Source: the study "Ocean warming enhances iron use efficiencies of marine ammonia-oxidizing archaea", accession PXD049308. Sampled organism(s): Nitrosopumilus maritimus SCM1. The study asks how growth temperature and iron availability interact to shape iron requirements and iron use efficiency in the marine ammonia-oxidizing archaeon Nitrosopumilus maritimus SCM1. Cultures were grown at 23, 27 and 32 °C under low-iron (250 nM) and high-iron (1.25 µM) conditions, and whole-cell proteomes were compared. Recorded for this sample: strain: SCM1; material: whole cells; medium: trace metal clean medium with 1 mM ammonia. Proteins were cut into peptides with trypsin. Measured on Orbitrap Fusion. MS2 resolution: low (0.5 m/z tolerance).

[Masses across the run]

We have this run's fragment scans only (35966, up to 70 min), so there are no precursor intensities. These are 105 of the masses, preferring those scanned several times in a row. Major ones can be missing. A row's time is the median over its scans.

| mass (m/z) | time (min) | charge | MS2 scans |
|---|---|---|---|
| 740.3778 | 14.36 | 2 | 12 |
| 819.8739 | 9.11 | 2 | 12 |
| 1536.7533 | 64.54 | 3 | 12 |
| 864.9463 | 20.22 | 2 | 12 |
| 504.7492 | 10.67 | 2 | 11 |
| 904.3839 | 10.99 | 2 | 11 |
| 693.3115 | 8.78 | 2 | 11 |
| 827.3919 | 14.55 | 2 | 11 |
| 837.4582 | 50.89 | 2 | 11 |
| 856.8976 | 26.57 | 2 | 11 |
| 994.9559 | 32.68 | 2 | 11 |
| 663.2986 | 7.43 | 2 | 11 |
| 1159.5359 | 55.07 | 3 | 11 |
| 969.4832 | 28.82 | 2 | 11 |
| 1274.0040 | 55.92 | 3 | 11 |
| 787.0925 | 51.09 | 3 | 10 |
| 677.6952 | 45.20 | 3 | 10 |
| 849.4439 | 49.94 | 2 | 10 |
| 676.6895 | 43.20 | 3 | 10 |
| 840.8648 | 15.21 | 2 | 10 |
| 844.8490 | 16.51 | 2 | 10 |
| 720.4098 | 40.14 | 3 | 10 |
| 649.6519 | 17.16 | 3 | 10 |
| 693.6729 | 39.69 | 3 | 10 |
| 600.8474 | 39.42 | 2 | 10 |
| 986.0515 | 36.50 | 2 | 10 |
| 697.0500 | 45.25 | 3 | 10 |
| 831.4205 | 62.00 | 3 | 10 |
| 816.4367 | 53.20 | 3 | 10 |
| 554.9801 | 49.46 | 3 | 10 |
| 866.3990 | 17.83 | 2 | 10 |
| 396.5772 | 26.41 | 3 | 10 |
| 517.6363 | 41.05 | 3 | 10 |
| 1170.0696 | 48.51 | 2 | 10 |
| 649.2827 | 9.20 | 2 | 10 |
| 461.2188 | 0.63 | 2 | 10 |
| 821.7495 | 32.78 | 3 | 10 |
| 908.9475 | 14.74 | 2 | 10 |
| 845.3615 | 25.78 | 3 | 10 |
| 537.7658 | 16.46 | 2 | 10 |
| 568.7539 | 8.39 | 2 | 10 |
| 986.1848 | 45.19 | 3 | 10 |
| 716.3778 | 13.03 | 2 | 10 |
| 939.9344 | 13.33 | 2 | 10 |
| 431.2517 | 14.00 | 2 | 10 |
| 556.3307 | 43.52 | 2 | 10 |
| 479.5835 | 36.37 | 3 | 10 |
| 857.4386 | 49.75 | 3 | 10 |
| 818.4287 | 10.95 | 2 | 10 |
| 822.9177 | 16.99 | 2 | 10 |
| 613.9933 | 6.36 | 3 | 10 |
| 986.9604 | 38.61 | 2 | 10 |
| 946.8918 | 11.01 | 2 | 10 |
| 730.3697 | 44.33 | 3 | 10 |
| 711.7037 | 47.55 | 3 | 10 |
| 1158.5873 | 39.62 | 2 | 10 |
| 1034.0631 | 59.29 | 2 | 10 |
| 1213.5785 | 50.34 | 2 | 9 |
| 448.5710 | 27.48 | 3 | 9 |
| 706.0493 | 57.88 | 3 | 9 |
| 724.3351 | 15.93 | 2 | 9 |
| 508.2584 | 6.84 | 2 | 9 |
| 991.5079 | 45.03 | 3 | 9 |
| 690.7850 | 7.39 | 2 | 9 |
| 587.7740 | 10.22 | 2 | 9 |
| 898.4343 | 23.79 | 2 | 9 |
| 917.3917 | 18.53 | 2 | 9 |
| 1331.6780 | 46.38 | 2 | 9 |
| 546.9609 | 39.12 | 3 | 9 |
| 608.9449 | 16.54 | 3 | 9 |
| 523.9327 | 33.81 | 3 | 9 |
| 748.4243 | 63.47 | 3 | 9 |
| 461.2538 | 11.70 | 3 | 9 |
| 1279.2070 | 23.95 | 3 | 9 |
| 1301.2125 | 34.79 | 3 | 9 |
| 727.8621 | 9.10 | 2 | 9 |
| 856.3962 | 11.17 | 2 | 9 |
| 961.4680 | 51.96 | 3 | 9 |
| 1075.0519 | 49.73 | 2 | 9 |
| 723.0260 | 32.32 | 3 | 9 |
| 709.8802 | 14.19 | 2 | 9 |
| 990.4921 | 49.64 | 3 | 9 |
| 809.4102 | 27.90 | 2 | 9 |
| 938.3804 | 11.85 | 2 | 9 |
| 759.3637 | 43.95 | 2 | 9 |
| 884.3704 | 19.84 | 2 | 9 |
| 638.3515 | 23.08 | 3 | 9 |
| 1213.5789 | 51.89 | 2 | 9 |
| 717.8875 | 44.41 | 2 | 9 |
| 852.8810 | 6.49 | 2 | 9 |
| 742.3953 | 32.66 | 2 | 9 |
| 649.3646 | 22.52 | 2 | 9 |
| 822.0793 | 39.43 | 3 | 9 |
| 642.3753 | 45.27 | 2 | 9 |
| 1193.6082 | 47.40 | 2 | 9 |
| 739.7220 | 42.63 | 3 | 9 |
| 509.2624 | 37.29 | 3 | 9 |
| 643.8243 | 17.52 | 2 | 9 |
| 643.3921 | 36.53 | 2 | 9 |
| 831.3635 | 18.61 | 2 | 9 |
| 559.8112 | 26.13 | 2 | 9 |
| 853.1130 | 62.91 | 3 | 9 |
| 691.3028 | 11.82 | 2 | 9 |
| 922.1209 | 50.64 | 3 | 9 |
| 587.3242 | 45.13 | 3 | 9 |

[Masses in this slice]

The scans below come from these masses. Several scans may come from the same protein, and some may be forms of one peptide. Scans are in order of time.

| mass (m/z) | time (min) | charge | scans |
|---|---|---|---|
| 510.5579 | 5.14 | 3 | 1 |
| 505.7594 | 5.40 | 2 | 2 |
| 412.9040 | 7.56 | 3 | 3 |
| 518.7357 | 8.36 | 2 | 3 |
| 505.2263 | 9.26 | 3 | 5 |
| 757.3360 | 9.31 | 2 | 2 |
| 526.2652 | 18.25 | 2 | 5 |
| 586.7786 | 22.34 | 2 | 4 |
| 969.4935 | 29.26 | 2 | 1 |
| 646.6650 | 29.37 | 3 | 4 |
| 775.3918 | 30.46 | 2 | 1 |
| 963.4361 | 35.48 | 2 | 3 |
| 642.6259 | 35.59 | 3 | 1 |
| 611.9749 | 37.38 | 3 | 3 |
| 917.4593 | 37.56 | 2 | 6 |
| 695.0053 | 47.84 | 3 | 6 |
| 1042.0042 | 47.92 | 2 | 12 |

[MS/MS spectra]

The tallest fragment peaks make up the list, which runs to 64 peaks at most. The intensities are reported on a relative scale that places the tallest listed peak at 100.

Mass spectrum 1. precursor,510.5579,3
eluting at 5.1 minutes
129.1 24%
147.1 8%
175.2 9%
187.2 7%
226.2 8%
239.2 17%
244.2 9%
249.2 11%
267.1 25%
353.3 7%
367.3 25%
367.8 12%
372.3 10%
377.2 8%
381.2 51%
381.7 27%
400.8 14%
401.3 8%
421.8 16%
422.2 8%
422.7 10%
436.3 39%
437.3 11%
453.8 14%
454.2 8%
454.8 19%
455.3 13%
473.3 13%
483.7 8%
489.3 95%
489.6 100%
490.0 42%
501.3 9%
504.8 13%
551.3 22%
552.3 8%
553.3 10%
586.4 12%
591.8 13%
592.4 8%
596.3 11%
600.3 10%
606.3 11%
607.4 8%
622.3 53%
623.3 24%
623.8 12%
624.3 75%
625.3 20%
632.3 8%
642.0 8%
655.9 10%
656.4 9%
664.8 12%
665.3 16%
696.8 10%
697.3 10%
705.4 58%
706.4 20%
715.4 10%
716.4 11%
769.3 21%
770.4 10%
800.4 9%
Peak labels: [(175.2, "y1 +R"), (436.3, "y4 +GFG"), (551.3, "y5 +D"), (622.3, "y6 +A"), (769.3, "y7 +M(ox)"), (453.8, "y8^2 +H"), (489.6, "y9^2 +A"), (632.3, "y12^2 +QSA"), (696.8, "y13^2 +E"), (267.1, "b2 +HE"), (553.3, "b5 +QSA"), (624.3, "b6 +A"), (381.2, "b7^2 +H"), (454.8, "b8^2 +M(ox)"), (249.2, "b2-H2O"), (606.3, "b6-H2O"), (372.3, "b7-H2O^2"), (367.3, "a3"), (596.3, "a6"), (504.8, "precursor-H2O^3"), (437.3, "y4 isotope"), (552.3, "y5 isotope"), (623.3, "y6 isotope"), (625.3, "b6 isotope"), (770.4, "y7 isotope")]
Best match: HEQSAAHM(ox)ADGFGR, probability 0.99

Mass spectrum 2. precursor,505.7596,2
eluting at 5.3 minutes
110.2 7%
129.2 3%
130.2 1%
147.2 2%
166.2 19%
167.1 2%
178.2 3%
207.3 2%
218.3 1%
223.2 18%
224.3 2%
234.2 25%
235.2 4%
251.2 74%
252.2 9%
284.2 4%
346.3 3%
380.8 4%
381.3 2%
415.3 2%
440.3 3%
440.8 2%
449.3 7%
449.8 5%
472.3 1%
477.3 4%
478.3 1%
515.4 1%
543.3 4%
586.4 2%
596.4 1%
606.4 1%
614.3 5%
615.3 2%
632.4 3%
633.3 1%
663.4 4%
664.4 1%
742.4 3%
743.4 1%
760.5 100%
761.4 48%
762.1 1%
Peak labels: [(147.2, "y1 +K"), (218.3, "y2 +A"), (346.3, "y4 +GA"), (477.3, "y5 +M"), (663.4, "y7 +GE"), (760.5, "y8 +P"), (380.8, "y8^2"), (449.3, "y9^2 +H"), (251.2, "b2 +LH"), (129.2, "y1-H2O"), (742.4, "y8-H2O"), (440.3, "y9-H2O^2"), (234.2, "b2-NH3"), (223.2, "a2"), (110.2, "imm. H"), (478.3, "y5 isotope"), (664.4, "y7 isotope"), (761.4, "y8 isotope")]
Best match: LHPGEMGAAK, probability 0.99

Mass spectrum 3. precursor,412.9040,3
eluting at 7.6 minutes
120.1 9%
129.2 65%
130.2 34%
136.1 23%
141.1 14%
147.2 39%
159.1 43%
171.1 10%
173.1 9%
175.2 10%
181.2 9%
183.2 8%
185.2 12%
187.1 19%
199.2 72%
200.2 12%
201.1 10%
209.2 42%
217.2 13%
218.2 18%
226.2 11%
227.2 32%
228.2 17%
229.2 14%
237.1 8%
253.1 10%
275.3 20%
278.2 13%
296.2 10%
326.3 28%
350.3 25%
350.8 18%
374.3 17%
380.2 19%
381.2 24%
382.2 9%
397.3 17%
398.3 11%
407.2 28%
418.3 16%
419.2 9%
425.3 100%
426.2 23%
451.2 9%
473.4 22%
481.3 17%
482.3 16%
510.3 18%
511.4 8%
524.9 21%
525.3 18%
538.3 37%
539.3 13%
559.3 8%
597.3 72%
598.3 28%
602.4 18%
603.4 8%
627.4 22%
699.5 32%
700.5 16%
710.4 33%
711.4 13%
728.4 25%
Peak labels: [(147.2, "y1 +K"), (275.3, "y2 +K"), (374.3, "y3 +V"), (473.4, "y4 +V"), (237.1, "y4^2"), (602.4, "y5 +E"), (699.5, "y6 +P"), (350.3, "y6^2"), (209.2, "b2 +HA"), (296.2, "b3 +S"), (425.3, "b4 +E"), (538.3, "b5 +I"), (129.2, "y1-H2O"), (278.2, "b3-H2O"), (181.2, "a2"), (397.3, "a4"), (426.2, "b4 isotope"), (539.3, "b5 isotope"), (603.4, "y5 isotope"), (700.5, "y6 isotope")]
Best match: HASEIPEVVKK, probability 0.99

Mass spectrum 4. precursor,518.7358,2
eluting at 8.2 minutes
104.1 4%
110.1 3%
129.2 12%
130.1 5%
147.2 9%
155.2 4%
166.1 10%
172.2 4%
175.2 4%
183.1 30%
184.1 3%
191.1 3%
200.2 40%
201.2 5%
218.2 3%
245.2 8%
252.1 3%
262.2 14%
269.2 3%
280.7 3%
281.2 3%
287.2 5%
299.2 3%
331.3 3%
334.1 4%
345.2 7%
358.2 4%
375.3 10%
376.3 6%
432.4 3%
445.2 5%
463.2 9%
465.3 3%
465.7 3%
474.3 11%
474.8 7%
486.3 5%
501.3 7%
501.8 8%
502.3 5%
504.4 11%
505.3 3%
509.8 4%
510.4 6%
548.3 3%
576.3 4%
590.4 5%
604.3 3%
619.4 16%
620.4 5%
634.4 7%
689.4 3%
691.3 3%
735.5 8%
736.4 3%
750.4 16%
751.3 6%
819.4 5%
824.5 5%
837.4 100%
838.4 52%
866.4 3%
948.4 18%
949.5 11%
Peak labels: [(147.2, "y1 +K"), (262.2, "y2 +D"), (375.3, "y3 +L"), (504.4, "y4 +E"), (619.4, "y5 +D"), (750.4, "y6 +M"), (837.4, "y7 +S"), (200.2, "b2 +AQ"), (287.2, "b3 +S"), (129.2, "y1-H2O"), (245.2, "y2-NH3"), (358.2, "y3-NH3"), (486.3, "y4-H2O"), (819.4, "y7-H2O"), (948.4, "y8-NH3"), (474.3, "y8-H2O^2"), (183.1, "b2-NH3"), (269.2, "b3-H2O"), (172.2, "a2"), (509.8, "precursor-H2O^2"), (104.1, "imm. M"), (620.4, "y5 isotope"), (751.3, "y6 isotope"), (838.4, "y7 isotope"), (949.5, "y8-NH3 isotope")]
Best match: AQSMDELDK, probability 0.99

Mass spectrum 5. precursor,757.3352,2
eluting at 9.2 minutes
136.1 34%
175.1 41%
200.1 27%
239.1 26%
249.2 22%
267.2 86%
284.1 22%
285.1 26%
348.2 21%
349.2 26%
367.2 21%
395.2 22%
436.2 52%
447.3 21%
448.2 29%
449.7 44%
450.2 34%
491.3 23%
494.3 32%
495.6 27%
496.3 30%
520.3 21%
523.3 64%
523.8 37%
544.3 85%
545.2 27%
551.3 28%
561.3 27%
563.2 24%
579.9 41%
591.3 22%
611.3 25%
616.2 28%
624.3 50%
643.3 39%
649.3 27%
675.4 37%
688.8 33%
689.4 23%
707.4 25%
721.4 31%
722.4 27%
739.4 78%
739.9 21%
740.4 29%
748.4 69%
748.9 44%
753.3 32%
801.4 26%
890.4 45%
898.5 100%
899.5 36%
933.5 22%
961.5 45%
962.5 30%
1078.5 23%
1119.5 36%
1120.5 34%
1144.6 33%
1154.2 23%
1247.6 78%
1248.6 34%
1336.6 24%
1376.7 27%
Against scan 1, the neutral mass is about 16.00 Da lighter. The peaks in common include scan 1's b2, b6, y1, y4 and y5. Shifted by that mass, divided by the ion's charge: that scan's y7 to 753.3, y13^2 to 688.8.
Peak labels: [(175.1, "y1 +R"), (436.2, "y4 +GFG"), (551.3, "y5 +D"), (753.3, "y7 +MA"), (890.4, "y8 +H"), (961.5, "y9 +A"), (1119.5, "y11 +SA"), (1247.6, "y12 +Q"), (1376.7, "y13 +E"), (688.8, "y13^2"), (267.2, "b2 +HE"), (395.2, "b3 +Q"), (624.3, "b6 +SAA"), (1078.5, "b10"), (249.2, "b2-H2O"), (239.1, "a2"), (367.2, "a3"), (748.4, "precursor-H2O^2"), (962.5, "y9 isotope"), (1248.6, "y12 isotope")]
Best match: HEQSAAHMADGFGR, probability 0.99

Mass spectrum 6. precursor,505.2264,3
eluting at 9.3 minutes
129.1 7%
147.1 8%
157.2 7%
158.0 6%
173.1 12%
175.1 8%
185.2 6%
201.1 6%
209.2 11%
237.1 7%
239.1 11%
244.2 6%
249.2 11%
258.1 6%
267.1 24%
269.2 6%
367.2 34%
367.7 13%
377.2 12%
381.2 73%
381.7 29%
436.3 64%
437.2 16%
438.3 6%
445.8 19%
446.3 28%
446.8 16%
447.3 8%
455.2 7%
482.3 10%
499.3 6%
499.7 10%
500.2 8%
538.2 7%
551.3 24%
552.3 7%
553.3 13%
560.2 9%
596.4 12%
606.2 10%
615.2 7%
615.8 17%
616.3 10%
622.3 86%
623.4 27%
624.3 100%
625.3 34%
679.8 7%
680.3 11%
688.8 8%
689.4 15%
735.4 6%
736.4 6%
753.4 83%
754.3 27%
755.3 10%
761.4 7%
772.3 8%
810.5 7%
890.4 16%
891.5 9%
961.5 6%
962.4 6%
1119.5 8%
The same neutral mass as scan 5, in a different charge state and at about the same time. Recurring here: scan 5's y1, y4, y5, y7, y8, y9, y11 and y13^2.
Peak labels: [(175.1, "y1 +R"), (436.3, "y4 +GFG"), (551.3, "y5 +D"), (622.3, "y6 +A"), (753.4, "y7 +M"), (890.4, "y8 +H"), (445.8, "y8^2"), (961.5, "y9 +A"), (1119.5, "y11 +SA"), (560.2, "y11^2"), (688.8, "y13^2 +EQ"), (267.1, "b2 +HE"), (553.3, "b5 +QSA"), (761.4, "b7 +AH"), (381.2, "b7^2"), (157.2, "y1-H2O"), (735.4, "y7-H2O"), (679.8, "y13-H2O^2"), (249.2, "b2-H2O"), (606.2, "b6-H2O"), (239.1, "a2"), (367.2, "a3"), (377.2, "y7^2 or b3-H2O"), (482.3, "b4 or b9^2"), (624.3, "b6 or y12^2"), (499.3, "precursor-H2O^3"), (437.2, "y4 isotope"), (552.3, "y5 isotope"), (623.4, "y6 isotope"), (754.3, "y7 isotope"), (891.5, "y8 isotope")]
Best match: HEQSAAHMADGFGR, probability 0.99

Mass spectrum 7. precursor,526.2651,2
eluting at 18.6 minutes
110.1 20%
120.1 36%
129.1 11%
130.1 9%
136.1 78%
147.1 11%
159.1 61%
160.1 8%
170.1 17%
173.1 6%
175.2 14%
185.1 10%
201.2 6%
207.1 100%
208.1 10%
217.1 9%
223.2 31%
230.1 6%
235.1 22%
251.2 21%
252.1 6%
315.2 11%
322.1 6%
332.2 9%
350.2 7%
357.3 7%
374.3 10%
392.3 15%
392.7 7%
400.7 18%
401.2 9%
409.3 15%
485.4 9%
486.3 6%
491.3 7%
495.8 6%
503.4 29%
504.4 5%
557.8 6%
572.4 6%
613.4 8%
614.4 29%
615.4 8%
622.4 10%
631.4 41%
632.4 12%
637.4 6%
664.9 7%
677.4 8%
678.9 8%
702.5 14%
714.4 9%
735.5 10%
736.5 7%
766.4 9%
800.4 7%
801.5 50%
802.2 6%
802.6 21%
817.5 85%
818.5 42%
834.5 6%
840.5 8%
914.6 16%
Peak labels: [(147.1, "y1 +K"), (374.3, "y3 +NL"), (503.4, "y4 +E"), (631.4, "y5 +Q"), (817.5, "y6 +W"), (409.3, "y6^2"), (235.1, "b2 +AY"), (129.1, "y1-H2O"), (357.3, "y3-NH3"), (613.4, "y5-H2O"), (614.4, "y5-NH3"), (800.4, "y6-NH3"), (217.1, "b2-H2O"), (207.1, "a2"), (136.1, "imm. Y"), (159.1, "imm. W"), (504.4, "y4 isotope"), (615.4, "y5-NH3 isotope"), (632.4, "y5 isotope"), (818.5, "y6 isotope")]
Best match: AYWQENLK, probability 0.99

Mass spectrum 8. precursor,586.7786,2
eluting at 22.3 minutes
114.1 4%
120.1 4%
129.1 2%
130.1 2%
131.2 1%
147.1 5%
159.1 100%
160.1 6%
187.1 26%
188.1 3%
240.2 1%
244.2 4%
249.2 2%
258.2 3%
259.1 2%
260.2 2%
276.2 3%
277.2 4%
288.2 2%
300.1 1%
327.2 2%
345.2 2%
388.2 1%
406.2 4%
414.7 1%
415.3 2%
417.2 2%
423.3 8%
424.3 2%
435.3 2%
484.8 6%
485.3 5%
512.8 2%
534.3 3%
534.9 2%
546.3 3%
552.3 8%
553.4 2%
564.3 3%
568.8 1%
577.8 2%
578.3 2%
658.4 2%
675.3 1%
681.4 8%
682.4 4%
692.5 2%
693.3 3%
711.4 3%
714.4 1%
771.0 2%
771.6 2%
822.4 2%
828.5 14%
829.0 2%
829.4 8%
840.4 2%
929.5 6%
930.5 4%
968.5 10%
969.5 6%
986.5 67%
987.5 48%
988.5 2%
Peak labels: [(147.1, "y1 +K"), (276.2, "y2 +E"), (423.3, "y3 +F"), (552.3, "y4 +E"), (681.4, "y5 +E"), (828.5, "y6 +F"), (929.5, "y7 +T"), (986.5, "y8 +G"), (187.1, "b2 +SV"), (244.2, "b3 +G"), (345.2, "b4 +T"), (129.1, "y1-H2O"), (258.2, "y2-H2O"), (406.2, "y3-NH3"), (968.5, "y8-H2O"), (159.1, "a2"), (120.1, "imm. F"), (424.3, "y3 isotope"), (553.4, "y4 isotope"), (682.4, "y5 isotope"), (930.5, "y7 isotope"), (987.5, "y8 isotope")]
Best match: SVGTFEEFEK, probability 0.99

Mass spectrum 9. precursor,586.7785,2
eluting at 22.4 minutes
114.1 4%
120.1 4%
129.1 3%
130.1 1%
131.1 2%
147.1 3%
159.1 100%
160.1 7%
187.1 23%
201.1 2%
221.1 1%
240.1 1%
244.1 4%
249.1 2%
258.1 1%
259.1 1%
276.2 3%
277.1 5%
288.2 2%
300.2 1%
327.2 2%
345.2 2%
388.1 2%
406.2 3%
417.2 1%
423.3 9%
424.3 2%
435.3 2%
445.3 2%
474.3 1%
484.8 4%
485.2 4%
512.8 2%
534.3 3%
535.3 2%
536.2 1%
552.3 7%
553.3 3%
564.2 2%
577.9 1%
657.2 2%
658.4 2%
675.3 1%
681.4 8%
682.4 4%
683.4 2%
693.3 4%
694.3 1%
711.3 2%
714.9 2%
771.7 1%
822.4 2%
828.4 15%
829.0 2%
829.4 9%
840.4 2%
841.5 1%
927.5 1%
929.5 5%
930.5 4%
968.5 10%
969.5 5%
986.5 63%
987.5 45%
Same precursor as scan 8 and at about the same time. The peaks in common include that scan's y1, y2, y3, y4, y5, y6, y7 and y8.
Peak labels: [(147.1, "y1 +K"), (276.2, "y2 +E"), (423.3, "y3 +F"), (552.3, "y4 +E"), (681.4, "y5 +E"), (828.4, "y6 +F"), (929.5, "y7 +T"), (986.5, "y8 +G"), (187.1, "b2 +SV"), (244.1, "b3 +G"), (129.1, "y1-H2O"), (968.5, "y8-H2O"), (484.8, "y8-H2O^2"), (159.1, "a2"), (120.1, "imm. F"), (424.3, "y3 isotope"), (553.3, "y4 isotope"), (682.4, "y5 isotope"), (987.5, "y8 isotope")]
Best match: SVGTFEEFEK, probability 0.99

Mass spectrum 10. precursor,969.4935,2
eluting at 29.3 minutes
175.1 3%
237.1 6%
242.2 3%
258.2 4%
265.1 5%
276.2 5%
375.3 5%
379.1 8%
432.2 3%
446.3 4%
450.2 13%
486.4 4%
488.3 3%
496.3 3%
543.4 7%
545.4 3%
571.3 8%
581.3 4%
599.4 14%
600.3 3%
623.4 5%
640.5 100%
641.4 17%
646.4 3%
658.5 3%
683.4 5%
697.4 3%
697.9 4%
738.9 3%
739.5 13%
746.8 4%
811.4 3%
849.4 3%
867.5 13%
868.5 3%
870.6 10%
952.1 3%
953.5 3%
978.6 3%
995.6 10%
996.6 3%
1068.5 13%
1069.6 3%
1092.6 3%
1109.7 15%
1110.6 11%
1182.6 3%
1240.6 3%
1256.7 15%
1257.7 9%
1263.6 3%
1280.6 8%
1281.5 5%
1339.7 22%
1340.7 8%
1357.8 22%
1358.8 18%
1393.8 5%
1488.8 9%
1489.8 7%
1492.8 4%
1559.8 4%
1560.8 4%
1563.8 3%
Peak labels: [(276.2, "y2 +EK"), (375.3, "y3 +V"), (446.3, "y4 +A"), (545.4, "y5 +V"), (658.5, "y6 +I"), (870.6, "y8 +PD"), (1339.7, "y12"), (738.9, "y13^2 +H"), (242.2, "b2 +IQ"), (599.4, "b5 +GYH"), (953.5, "b8 +PWA"), (1068.5, "b9 +D"), (1280.6, "b11 +PD"), (1393.8, "b12 +I"), (1492.8, "b13 +V"), (1563.8, "b14 +A"), (258.2, "y2-H2O"), (640.5, "y6-H2O"), (581.3, "b5-H2O"), (1263.6, "b11-NH3"), (571.3, "a5"), (600.3, "b5 isotope"), (1069.6, "b9 isotope"), (1281.5, "b11 isotope"), (1340.7, "y12 isotope")]
Best match: IQGYHPWADPDIVAVEK, probability 0.99

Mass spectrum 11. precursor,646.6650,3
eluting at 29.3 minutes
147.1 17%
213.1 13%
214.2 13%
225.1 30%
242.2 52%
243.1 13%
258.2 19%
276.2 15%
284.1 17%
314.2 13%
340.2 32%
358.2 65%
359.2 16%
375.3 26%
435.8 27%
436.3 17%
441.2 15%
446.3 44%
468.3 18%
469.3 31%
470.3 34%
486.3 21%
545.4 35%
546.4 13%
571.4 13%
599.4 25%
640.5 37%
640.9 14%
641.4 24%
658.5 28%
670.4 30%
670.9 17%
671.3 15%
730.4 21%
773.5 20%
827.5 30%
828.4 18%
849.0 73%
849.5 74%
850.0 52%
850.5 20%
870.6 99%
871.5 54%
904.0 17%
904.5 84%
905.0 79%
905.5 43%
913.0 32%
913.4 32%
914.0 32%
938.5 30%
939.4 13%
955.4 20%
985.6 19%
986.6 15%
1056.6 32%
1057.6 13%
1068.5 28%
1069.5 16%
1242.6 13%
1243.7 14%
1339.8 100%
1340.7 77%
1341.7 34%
Same neutral mass as scan 10, at another charge and at about the same time. The peaks in common include that scan's b9, y2, y3, y4, y5, y6, y8 and y12.
Peak labels: [(147.1, "y1 +K"), (276.2, "y2 +E"), (375.3, "y3 +V"), (446.3, "y4 +A"), (545.4, "y5 +V"), (658.5, "y6 +I"), (773.5, "y7 +D"), (870.6, "y8 +P"), (435.8, "y8^2"), (985.6, "y9 +D"), (1056.6, "y10 +A"), (1242.6, "y11 +W"), (1339.8, "y12 +P"), (670.4, "y12^2"), (849.0, "y15^2 +GYH"), (913.4, "y16^2 +Q"), (242.2, "b2 +IQ"), (599.4, "b5 +GYH"), (1068.5, "b9"), (258.2, "y2-H2O"), (904.0, "y16-H2O^2"), (225.1, "b2-NH3"), (468.3, "b8-H2O^2"), (214.2, "a2"), (571.4, "a5"), (546.4, "y5 isotope"), (871.5, "y8 isotope"), (986.6, "y9 isotope"), (1057.6, "y10 isotope"), (1069.5, "b9 isotope"), (1340.7, "y12 isotope")]
Best match: IQGYHPWADPDIVAVEK, probability 0.99

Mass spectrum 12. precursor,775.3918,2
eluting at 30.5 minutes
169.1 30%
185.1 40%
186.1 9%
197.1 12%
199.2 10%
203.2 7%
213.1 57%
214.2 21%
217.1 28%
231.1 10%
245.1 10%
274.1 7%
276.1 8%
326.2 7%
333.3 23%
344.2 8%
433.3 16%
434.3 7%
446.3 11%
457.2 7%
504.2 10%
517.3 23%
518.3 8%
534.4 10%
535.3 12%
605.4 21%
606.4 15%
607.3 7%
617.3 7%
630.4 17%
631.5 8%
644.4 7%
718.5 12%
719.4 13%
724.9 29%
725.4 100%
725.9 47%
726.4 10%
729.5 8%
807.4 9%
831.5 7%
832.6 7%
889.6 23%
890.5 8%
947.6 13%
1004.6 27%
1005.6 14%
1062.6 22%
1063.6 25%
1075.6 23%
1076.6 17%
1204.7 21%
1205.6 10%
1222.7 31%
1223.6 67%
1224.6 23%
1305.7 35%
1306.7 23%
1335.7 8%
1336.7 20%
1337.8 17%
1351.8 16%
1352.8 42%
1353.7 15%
Peak labels: [(276.1, "y2 +TR"), (333.3, "y3 +G"), (446.3, "y4 +I"), (517.3, "y5 +A"), (630.4, "y6 +L"), (729.5, "y7 +V"), (889.6, "y8 +C(cam)"), (1004.6, "y9 +D"), (1075.6, "y10 +A"), (1204.7, "y11 +E"), (1305.7, "y12 +T"), (245.1, "b2 +IM"), (457.2, "b4-H2O"), (217.1, "a2"), (631.5, "y6 isotope"), (890.5, "y8 isotope"), (1005.6, "y9 isotope"), (1076.6, "y10 isotope"), (1205.6, "y11 isotope"), (1306.7, "y12 isotope")]
Best match: IMTEADC(cam)VLAIGTR, probability 0.99

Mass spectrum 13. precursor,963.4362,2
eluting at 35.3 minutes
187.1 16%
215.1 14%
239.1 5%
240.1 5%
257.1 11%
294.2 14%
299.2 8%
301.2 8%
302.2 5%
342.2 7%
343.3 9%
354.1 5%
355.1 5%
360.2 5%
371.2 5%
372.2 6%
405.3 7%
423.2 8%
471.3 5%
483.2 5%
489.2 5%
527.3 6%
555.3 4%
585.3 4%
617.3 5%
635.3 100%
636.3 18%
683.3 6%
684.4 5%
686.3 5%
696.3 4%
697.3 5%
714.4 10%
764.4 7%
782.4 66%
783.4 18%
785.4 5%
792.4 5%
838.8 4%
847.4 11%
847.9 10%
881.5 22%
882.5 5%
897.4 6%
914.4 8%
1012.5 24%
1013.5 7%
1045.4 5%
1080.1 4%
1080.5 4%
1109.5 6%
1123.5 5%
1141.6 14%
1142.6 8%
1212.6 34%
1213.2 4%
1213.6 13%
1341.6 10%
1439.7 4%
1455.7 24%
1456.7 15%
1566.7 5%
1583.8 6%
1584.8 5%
Peak labels: [(294.2, "y2 +FK"), (423.2, "y3 +E"), (635.3, "y5 +PD"), (782.4, "y6 +F"), (881.5, "y7 +V"), (1012.5, "y8 +M"), (1141.6, "y9 +E"), (1212.6, "y10 +A"), (1341.6, "y11 +E"), (1455.7, "y12 +N"), (1583.8, "y13 +Q"), (792.4, "y13^2"), (215.1, "b2 +DV"), (343.3, "b3 +Q"), (471.3, "b4 +Q"), (585.3, "b5 +N"), (714.4, "b6 +E"), (785.4, "b7 +A"), (914.4, "b8 +E"), (1045.4, "b9 +M"), (405.3, "y3-H2O"), (617.3, "y5-H2O"), (764.4, "y6-H2O"), (1123.5, "y9-H2O"), (1566.7, "y13-NH3"), (847.4, "y14-H2O^2"), (696.3, "b6-H2O"), (697.3, "b6-NH3"), (897.4, "b8-NH3"), (187.1, "a2"), (686.3, "a6"), (636.3, "y5 isotope"), (783.4, "y6 isotope"), (882.5, "y7 isotope"), (1013.5, "y8 isotope"), (1142.6, "y9 isotope"), (1456.7, "y12 isotope"), (1584.8, "y13 isotope")]
Best match: DVQQNEAEMVFPDEFK, probability 0.99

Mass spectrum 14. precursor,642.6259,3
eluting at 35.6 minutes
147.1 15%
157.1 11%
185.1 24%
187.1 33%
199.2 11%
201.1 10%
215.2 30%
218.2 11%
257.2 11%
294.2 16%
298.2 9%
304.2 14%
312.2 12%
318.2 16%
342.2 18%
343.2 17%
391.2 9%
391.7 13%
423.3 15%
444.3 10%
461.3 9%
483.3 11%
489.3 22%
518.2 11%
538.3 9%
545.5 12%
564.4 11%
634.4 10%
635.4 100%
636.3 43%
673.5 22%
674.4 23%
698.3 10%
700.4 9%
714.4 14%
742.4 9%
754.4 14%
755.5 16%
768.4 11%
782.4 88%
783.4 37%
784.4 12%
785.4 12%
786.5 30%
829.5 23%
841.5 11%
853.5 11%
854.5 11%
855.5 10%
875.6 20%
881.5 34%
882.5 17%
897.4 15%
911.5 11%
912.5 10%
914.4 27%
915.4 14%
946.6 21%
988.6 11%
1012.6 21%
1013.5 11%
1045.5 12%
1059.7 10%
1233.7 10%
Same neutral mass as scan 13, at another charge and at about the same time. Shared peaks include that scan's b8, b9, y2, y3, y5, y6, y7 and y8.
Peak labels: [(147.1, "y1 +K"), (294.2, "y2 +F"), (423.3, "y3 +E"), (538.3, "y4 +D"), (635.4, "y5 +P"), (318.2, "y5^2"), (782.4, "y6 +F"), (391.7, "y6^2"), (881.5, "y7 +V"), (1012.6, "y8 +M"), (215.2, "b2 +DV"), (714.4, "b6"), (914.4, "b8 +AE"), (1045.5, "b9 +M"), (187.1, "a2"), (636.3, "y5 isotope"), (783.4, "y6 isotope"), (882.5, "y7 isotope"), (915.4, "b8 isotope"), (1013.5, "y8 isotope")]
Best match: DVQQNEAEMVFPDEFK, probability 0.99

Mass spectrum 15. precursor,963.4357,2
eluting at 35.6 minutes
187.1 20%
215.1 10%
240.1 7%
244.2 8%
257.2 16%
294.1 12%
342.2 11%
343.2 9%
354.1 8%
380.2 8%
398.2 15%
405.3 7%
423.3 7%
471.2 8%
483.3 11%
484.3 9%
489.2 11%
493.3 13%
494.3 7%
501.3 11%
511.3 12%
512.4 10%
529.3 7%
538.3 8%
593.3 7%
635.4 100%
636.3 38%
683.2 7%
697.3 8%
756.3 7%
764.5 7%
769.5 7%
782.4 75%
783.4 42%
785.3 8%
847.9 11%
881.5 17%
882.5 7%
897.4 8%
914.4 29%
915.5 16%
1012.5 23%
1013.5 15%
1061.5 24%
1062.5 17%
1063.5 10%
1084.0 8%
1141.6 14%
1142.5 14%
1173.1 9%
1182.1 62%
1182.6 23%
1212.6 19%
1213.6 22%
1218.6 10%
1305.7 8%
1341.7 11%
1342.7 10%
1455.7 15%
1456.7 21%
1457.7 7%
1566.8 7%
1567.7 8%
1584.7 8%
The same neutral mass as scan 14, at another charge and at about the same time. Shared peaks include scan 14's b8, y2, y3, y4, y5, y6, y7 and y8.
Peak labels: [(294.1, "y2 +FK"), (423.3, "y3 +E"), (538.3, "y4 +D"), (635.4, "y5 +P"), (782.4, "y6 +F"), (881.5, "y7 +V"), (1012.5, "y8 +M"), (1141.6, "y9 +E"), (1212.6, "y10 +A"), (1341.7, "y11 +E"), (1455.7, "y12 +N"), (215.1, "b2 +DV"), (343.2, "b3 +Q"), (471.2, "b4 +Q"), (785.3, "b7 +NEA"), (914.4, "b8 +E"), (405.3, "y3-H2O"), (764.5, "y6-H2O"), (1566.8, "y13-NH3"), (697.3, "b6-NH3"), (897.4, "b8-NH3"), (187.1, "a2"), (636.3, "y5 isotope"), (783.4, "y6 isotope"), (882.5, "y7 isotope"), (915.5, "b8 isotope"), (1013.5, "y8 isotope"), (1342.7, "y11 isotope"), (1567.7, "y13-NH3 isotope")]
Best match: DVQQNEAEMVFPDEFK, probability 0.99

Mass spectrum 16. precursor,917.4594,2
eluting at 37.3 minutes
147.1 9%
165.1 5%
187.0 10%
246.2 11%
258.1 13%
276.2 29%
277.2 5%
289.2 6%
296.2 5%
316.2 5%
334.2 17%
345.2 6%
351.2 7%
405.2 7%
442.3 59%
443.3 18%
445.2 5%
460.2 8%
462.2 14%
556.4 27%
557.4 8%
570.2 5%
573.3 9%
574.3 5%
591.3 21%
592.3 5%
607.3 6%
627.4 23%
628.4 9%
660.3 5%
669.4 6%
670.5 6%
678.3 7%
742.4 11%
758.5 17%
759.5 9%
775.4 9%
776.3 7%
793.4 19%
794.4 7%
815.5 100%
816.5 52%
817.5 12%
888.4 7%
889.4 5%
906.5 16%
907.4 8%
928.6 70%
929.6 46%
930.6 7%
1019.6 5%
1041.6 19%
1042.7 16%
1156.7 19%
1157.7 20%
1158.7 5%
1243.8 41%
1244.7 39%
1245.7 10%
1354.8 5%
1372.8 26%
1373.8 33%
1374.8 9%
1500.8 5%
Peak labels: [(147.1, "y1 +K"), (246.2, "y2 +V"), (345.2, "y3 +V"), (442.3, "y4 +P"), (556.4, "y5 +N"), (627.4, "y6 +A"), (758.5, "y7 +M"), (815.5, "y8 +G"), (928.6, "y9 +I"), (1041.6, "y10 +I"), (1156.7, "y11 +D"), (1243.8, "y12 +S"), (1372.8, "y13 +E"), (1500.8, "y14 +Q"), (187.0, "b2 +DA"), (334.2, "b3 +F"), (462.2, "b4 +Q"), (591.3, "b5 +E"), (678.3, "b6 +S"), (793.4, "b7 +D"), (906.5, "b8 +I"), (1019.6, "b9 +I"), (1354.8, "y13-H2O"), (316.2, "b3-H2O"), (445.2, "b4-NH3"), (573.3, "b5-H2O"), (660.3, "b6-H2O"), (775.4, "b7-H2O"), (888.4, "b8-H2O"), (443.3, "y4 isotope"), (557.4, "y5 isotope"), (592.3, "b5 isotope"), (628.4, "y6 isotope"), (759.5, "y7 isotope"), (794.4, "b7 isotope"), (816.5, "y8 isotope"), (907.4, "b8 isotope"), (929.6, "y9 isotope"), (1244.7, "y12 isotope")]
Best match: DAFQESDIIGMANPVVK, probability 0.99

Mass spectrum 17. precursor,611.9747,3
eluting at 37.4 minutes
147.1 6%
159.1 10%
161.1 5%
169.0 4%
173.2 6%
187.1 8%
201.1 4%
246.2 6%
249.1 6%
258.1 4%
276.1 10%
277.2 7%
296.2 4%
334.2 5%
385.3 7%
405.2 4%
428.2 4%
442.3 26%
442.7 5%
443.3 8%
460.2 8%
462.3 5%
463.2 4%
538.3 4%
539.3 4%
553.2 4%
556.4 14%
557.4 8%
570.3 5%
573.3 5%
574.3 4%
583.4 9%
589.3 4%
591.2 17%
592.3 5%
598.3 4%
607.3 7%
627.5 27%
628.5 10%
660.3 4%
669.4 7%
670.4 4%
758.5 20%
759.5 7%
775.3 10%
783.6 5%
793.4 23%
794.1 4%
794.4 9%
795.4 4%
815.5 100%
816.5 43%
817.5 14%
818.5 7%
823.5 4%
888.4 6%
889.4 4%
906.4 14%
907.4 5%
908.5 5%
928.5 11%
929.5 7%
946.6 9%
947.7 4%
Same neutral mass as scan 16, in a different charge state and at about the same time. Recurring here: that scan's y1, y2, y4, y5, y6, y7, y8 and y9.
Peak labels: [(147.1, "y1 +K"), (246.2, "y2 +V"), (173.2, "y3^2 +V"), (442.3, "y4 +P"), (556.4, "y5 +N"), (627.5, "y6 +A"), (758.5, "y7 +M"), (815.5, "y8 +G"), (928.5, "y9 +I"), (187.1, "b2 +DA"), (334.2, "b3 +F"), (462.3, "b4 +Q"), (591.2, "b5 +E"), (793.4, "b7 +SD"), (906.4, "b8 +I"), (573.3, "b5-H2O"), (660.3, "b6-H2O"), (775.3, "b7-H2O"), (888.4, "b8-H2O"), (159.1, "a2"), (592.3, "b5 isotope"), (628.5, "y6 isotope"), (759.5, "y7 isotope"), (816.5, "y8 isotope"), (907.4, "b8 isotope"), (929.5, "y9 isotope")]
Best match: DAFQESDIIGMANPVVK, probability 0.99

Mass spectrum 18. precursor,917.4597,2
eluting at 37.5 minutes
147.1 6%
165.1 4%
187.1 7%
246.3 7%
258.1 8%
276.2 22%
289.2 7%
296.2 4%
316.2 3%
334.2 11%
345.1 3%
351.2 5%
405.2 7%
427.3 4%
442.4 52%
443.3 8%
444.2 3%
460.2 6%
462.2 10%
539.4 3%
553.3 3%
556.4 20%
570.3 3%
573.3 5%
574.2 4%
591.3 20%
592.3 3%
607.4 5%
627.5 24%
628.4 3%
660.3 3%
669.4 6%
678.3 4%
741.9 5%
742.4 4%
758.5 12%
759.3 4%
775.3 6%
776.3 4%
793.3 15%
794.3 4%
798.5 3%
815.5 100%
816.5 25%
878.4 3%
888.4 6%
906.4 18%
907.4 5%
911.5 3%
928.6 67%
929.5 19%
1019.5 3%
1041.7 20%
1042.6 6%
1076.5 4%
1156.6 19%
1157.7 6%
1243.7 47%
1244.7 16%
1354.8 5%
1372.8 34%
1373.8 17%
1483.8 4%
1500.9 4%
The same precursor as scan 16 and at about the same time. Shared peaks include that scan's y7, y8, y9, y10, y11, y12, y13 and y14.
Peak labels: [(147.1, "y1 +K"), (246.3, "y2 +V"), (345.1, "y3 +V"), (442.4, "y4 +P"), (556.4, "y5 +N"), (627.5, "y6 +A"), (758.5, "y7 +M"), (815.5, "y8 +G"), (928.6, "y9 +I"), (1041.7, "y10 +I"), (1156.6, "y11 +D"), (1243.7, "y12 +S"), (1372.8, "y13 +E"), (1500.9, "y14 +Q"), (187.1, "b2 +DA"), (334.2, "b3 +F"), (462.2, "b4 +Q"), (591.3, "b5 +E"), (678.3, "b6 +S"), (793.3, "b7 +D"), (906.4, "b8 +I"), (1019.5, "b9 +I"), (1076.5, "b10 +G"), (539.4, "y5-NH3"), (798.5, "y8-NH3"), (911.5, "y9-NH3"), (1354.8, "y13-H2O"), (1483.8, "y14-NH3"), (741.9, "y14-H2O^2"), (316.2, "b3-H2O"), (573.3, "b5-H2O"), (660.3, "b6-H2O"), (775.3, "b7-H2O"), (888.4, "b8-H2O"), (878.4, "a8"), (443.3, "y4 isotope"), (592.3, "b5 isotope"), (628.4, "y6 isotope"), (759.3, "y7 isotope"), (794.3, "b7 isotope"), (816.5, "y8 isotope"), (907.4, "b8 isotope"), (929.5, "y9 isotope"), (1042.6, "y10 isotope"), (1157.7, "y11 isotope"), (1244.7, "y12 isotope"), (1373.8, "y13 isotope")]
Best match: DAFQESDIIGMANPVVK, probability 0.99

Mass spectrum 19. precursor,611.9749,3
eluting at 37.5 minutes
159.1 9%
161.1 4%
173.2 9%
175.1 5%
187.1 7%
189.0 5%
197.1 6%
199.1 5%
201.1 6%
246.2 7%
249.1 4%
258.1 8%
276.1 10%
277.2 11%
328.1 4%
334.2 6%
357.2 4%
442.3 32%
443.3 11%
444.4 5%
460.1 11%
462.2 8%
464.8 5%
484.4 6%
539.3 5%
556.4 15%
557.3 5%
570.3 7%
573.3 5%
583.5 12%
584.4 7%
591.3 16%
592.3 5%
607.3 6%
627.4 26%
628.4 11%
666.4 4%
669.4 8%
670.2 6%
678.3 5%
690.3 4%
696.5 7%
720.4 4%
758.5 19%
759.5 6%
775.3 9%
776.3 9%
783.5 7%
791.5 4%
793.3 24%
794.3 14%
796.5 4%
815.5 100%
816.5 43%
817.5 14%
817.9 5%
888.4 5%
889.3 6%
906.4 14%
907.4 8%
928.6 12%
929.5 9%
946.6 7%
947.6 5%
The same precursor as scan 17 and at about the same time. The peaks in common include that scan's y2, y3^2, y4, y5, y6, y7, y8 and y9.
Peak labels: [(246.2, "y2 +VK"), (173.2, "y3^2 +V"), (442.3, "y4 +P"), (556.4, "y5 +N"), (627.4, "y6 +A"), (758.5, "y7 +M"), (815.5, "y8 +G"), (928.6, "y9 +I"), (464.8, "y9^2"), (187.1, "b2 +DA"), (334.2, "b3 +F"), (462.2, "b4 +Q"), (591.3, "b5 +E"), (678.3, "b6 +S"), (793.3, "b7 +D"), (906.4, "b8 +I"), (573.3, "b5-H2O"), (775.3, "b7-H2O"), (159.1, "a2"), (443.3, "y4 isotope"), (557.3, "y5 isotope"), (592.3, "b5 isotope"), (628.4, "y6 isotope"), (759.5, "y7 isotope"), (794.3, "b7 isotope"), (816.5, "y8 isotope"), (907.4, "b8 isotope"), (929.5, "y9 isotope")]
Best match: DAFQESDIIGMANPVVK, probability 0.99

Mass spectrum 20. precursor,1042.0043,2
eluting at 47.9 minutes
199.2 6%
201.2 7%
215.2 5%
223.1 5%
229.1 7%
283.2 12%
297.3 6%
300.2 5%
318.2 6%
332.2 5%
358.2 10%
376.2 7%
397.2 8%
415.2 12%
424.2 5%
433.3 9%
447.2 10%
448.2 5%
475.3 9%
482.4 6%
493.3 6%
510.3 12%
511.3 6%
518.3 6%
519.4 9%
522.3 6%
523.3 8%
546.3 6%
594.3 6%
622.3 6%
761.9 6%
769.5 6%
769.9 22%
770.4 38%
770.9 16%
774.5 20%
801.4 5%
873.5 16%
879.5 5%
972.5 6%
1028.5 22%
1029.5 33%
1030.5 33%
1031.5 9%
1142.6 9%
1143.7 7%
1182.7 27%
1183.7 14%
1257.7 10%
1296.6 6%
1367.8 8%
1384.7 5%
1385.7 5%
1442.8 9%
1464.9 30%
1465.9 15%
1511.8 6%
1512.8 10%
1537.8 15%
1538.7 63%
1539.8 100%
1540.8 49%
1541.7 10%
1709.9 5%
Peak labels: [(522.3, "y4"), (1028.5, "y8"), (1537.8, "y14"), (769.5, "y14^2"), (433.3, "b4"), (546.3, "b5 +L"), (358.2, "b3-H2O"), (415.2, "b4-H2O"), (201.2, "a2"), (518.3, "a5")]
Best match: EVFGLPGGANLPMYDEFAR, probability 0.90

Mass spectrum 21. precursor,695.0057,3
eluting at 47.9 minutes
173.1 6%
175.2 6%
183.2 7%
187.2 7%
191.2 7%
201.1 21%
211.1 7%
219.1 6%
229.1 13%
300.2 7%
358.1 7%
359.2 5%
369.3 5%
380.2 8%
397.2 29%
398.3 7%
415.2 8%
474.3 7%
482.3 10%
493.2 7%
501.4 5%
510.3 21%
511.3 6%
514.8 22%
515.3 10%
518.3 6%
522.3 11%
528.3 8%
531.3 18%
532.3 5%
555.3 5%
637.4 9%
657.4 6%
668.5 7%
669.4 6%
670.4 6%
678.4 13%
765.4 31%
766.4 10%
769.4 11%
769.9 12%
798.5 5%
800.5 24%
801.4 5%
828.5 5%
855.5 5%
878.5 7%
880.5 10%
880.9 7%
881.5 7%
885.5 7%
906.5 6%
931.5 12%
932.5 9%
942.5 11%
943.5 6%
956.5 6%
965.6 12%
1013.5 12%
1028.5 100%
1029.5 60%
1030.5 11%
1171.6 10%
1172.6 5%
The same neutral mass as scan 20, in a different charge state and at about the same time. Shared peaks include that scan's y4, y8 and y14^2.
Peak labels: [(175.2, "y1 +R"), (522.3, "y4 +EFA"), (637.4, "y5 +D"), (800.5, "y6 +Y"), (931.5, "y7 +M"), (1028.5, "y8 +P"), (514.8, "y8^2"), (769.4, "y14^2"), (229.1, "b2 +EV"), (828.5, "b9"), (942.5, "b10 +N"), (211.1, "b2-H2O"), (358.1, "b3-H2O"), (201.1, "a2"), (518.3, "a5"), (801.4, "y6 isotope"), (932.5, "y7 isotope"), (943.5, "b10 isotope"), (1029.5, "y8 isotope")]
Best match: EVFGLPGGANLPMYDEFAR, probability 0.99

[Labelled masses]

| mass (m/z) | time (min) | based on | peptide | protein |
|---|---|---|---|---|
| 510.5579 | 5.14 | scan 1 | HEQSAAHM(ox)ADGFGR | Acetolactate synthase (A9A4J0) |
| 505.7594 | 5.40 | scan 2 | LHPGEMGAAK | Acetolactate synthase (A9A4J0) |
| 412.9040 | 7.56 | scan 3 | HASEIPEVVKK | Acetolactate synthase (A9A4J0) |
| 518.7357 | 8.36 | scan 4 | AQSMDELDK | Acetolactate synthase (A9A4J0) |
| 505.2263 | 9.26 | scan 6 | HEQSAAHMADGFGR | Acetolactate synthase (A9A4J0) |
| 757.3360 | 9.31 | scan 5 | HEQSAAHMADGFGR | Acetolactate synthase (A9A4J0) |
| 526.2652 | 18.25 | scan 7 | AYWQENLK | Acetolactate synthase (A9A4J0) |
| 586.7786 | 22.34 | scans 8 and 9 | SVGTFEEFEK | Acetolactate synthase (A9A4J0) |
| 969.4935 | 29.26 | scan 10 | IQGYHPWADPDIVAVEK | Acetolactate synthase (A9A4J0) |
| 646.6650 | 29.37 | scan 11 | IQGYHPWADPDIVAVEK | Acetolactate synthase (A9A4J0) |
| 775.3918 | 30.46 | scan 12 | IMTEADC(cam)VLAIGTR | Acetolactate synthase (A9A4J0) |
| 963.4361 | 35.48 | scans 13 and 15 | DVQQNEAEMVFPDEFK | Acetolactate synthase (A9A4J0) |
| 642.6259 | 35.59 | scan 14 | DVQQNEAEMVFPDEFK | Acetolactate synthase (A9A4J0) |
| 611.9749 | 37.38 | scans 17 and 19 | DAFQESDIIGMANPVVK | Acetolactate synthase (A9A4J0) |
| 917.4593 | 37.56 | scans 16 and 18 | DAFQESDIIGMANPVVK | Acetolactate synthase (A9A4J0) |
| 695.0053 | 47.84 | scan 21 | EVFGLPGGANLPMYDEFAR | Acetolactate synthase (A9A4J0) |
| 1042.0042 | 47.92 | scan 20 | EVFGLPGGANLPMYDEFAR | Acetolactate synthase (A9A4J0) |

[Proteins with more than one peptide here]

- Scans 1, 2, 3, 4, 5, 6, 7, 8, 9, 10, 11, 12, 13, 14, 15, 16, 17, 18, 19, 20 and 21: 11 peptides of Acetolactate synthase (Nmar_1072, A9A4J0). These scans cover residues 24-42, 52-65, 113-129, 136-146, 166-198, 269-282, 287-296, 357-374 and 517-525 of its 566 residues.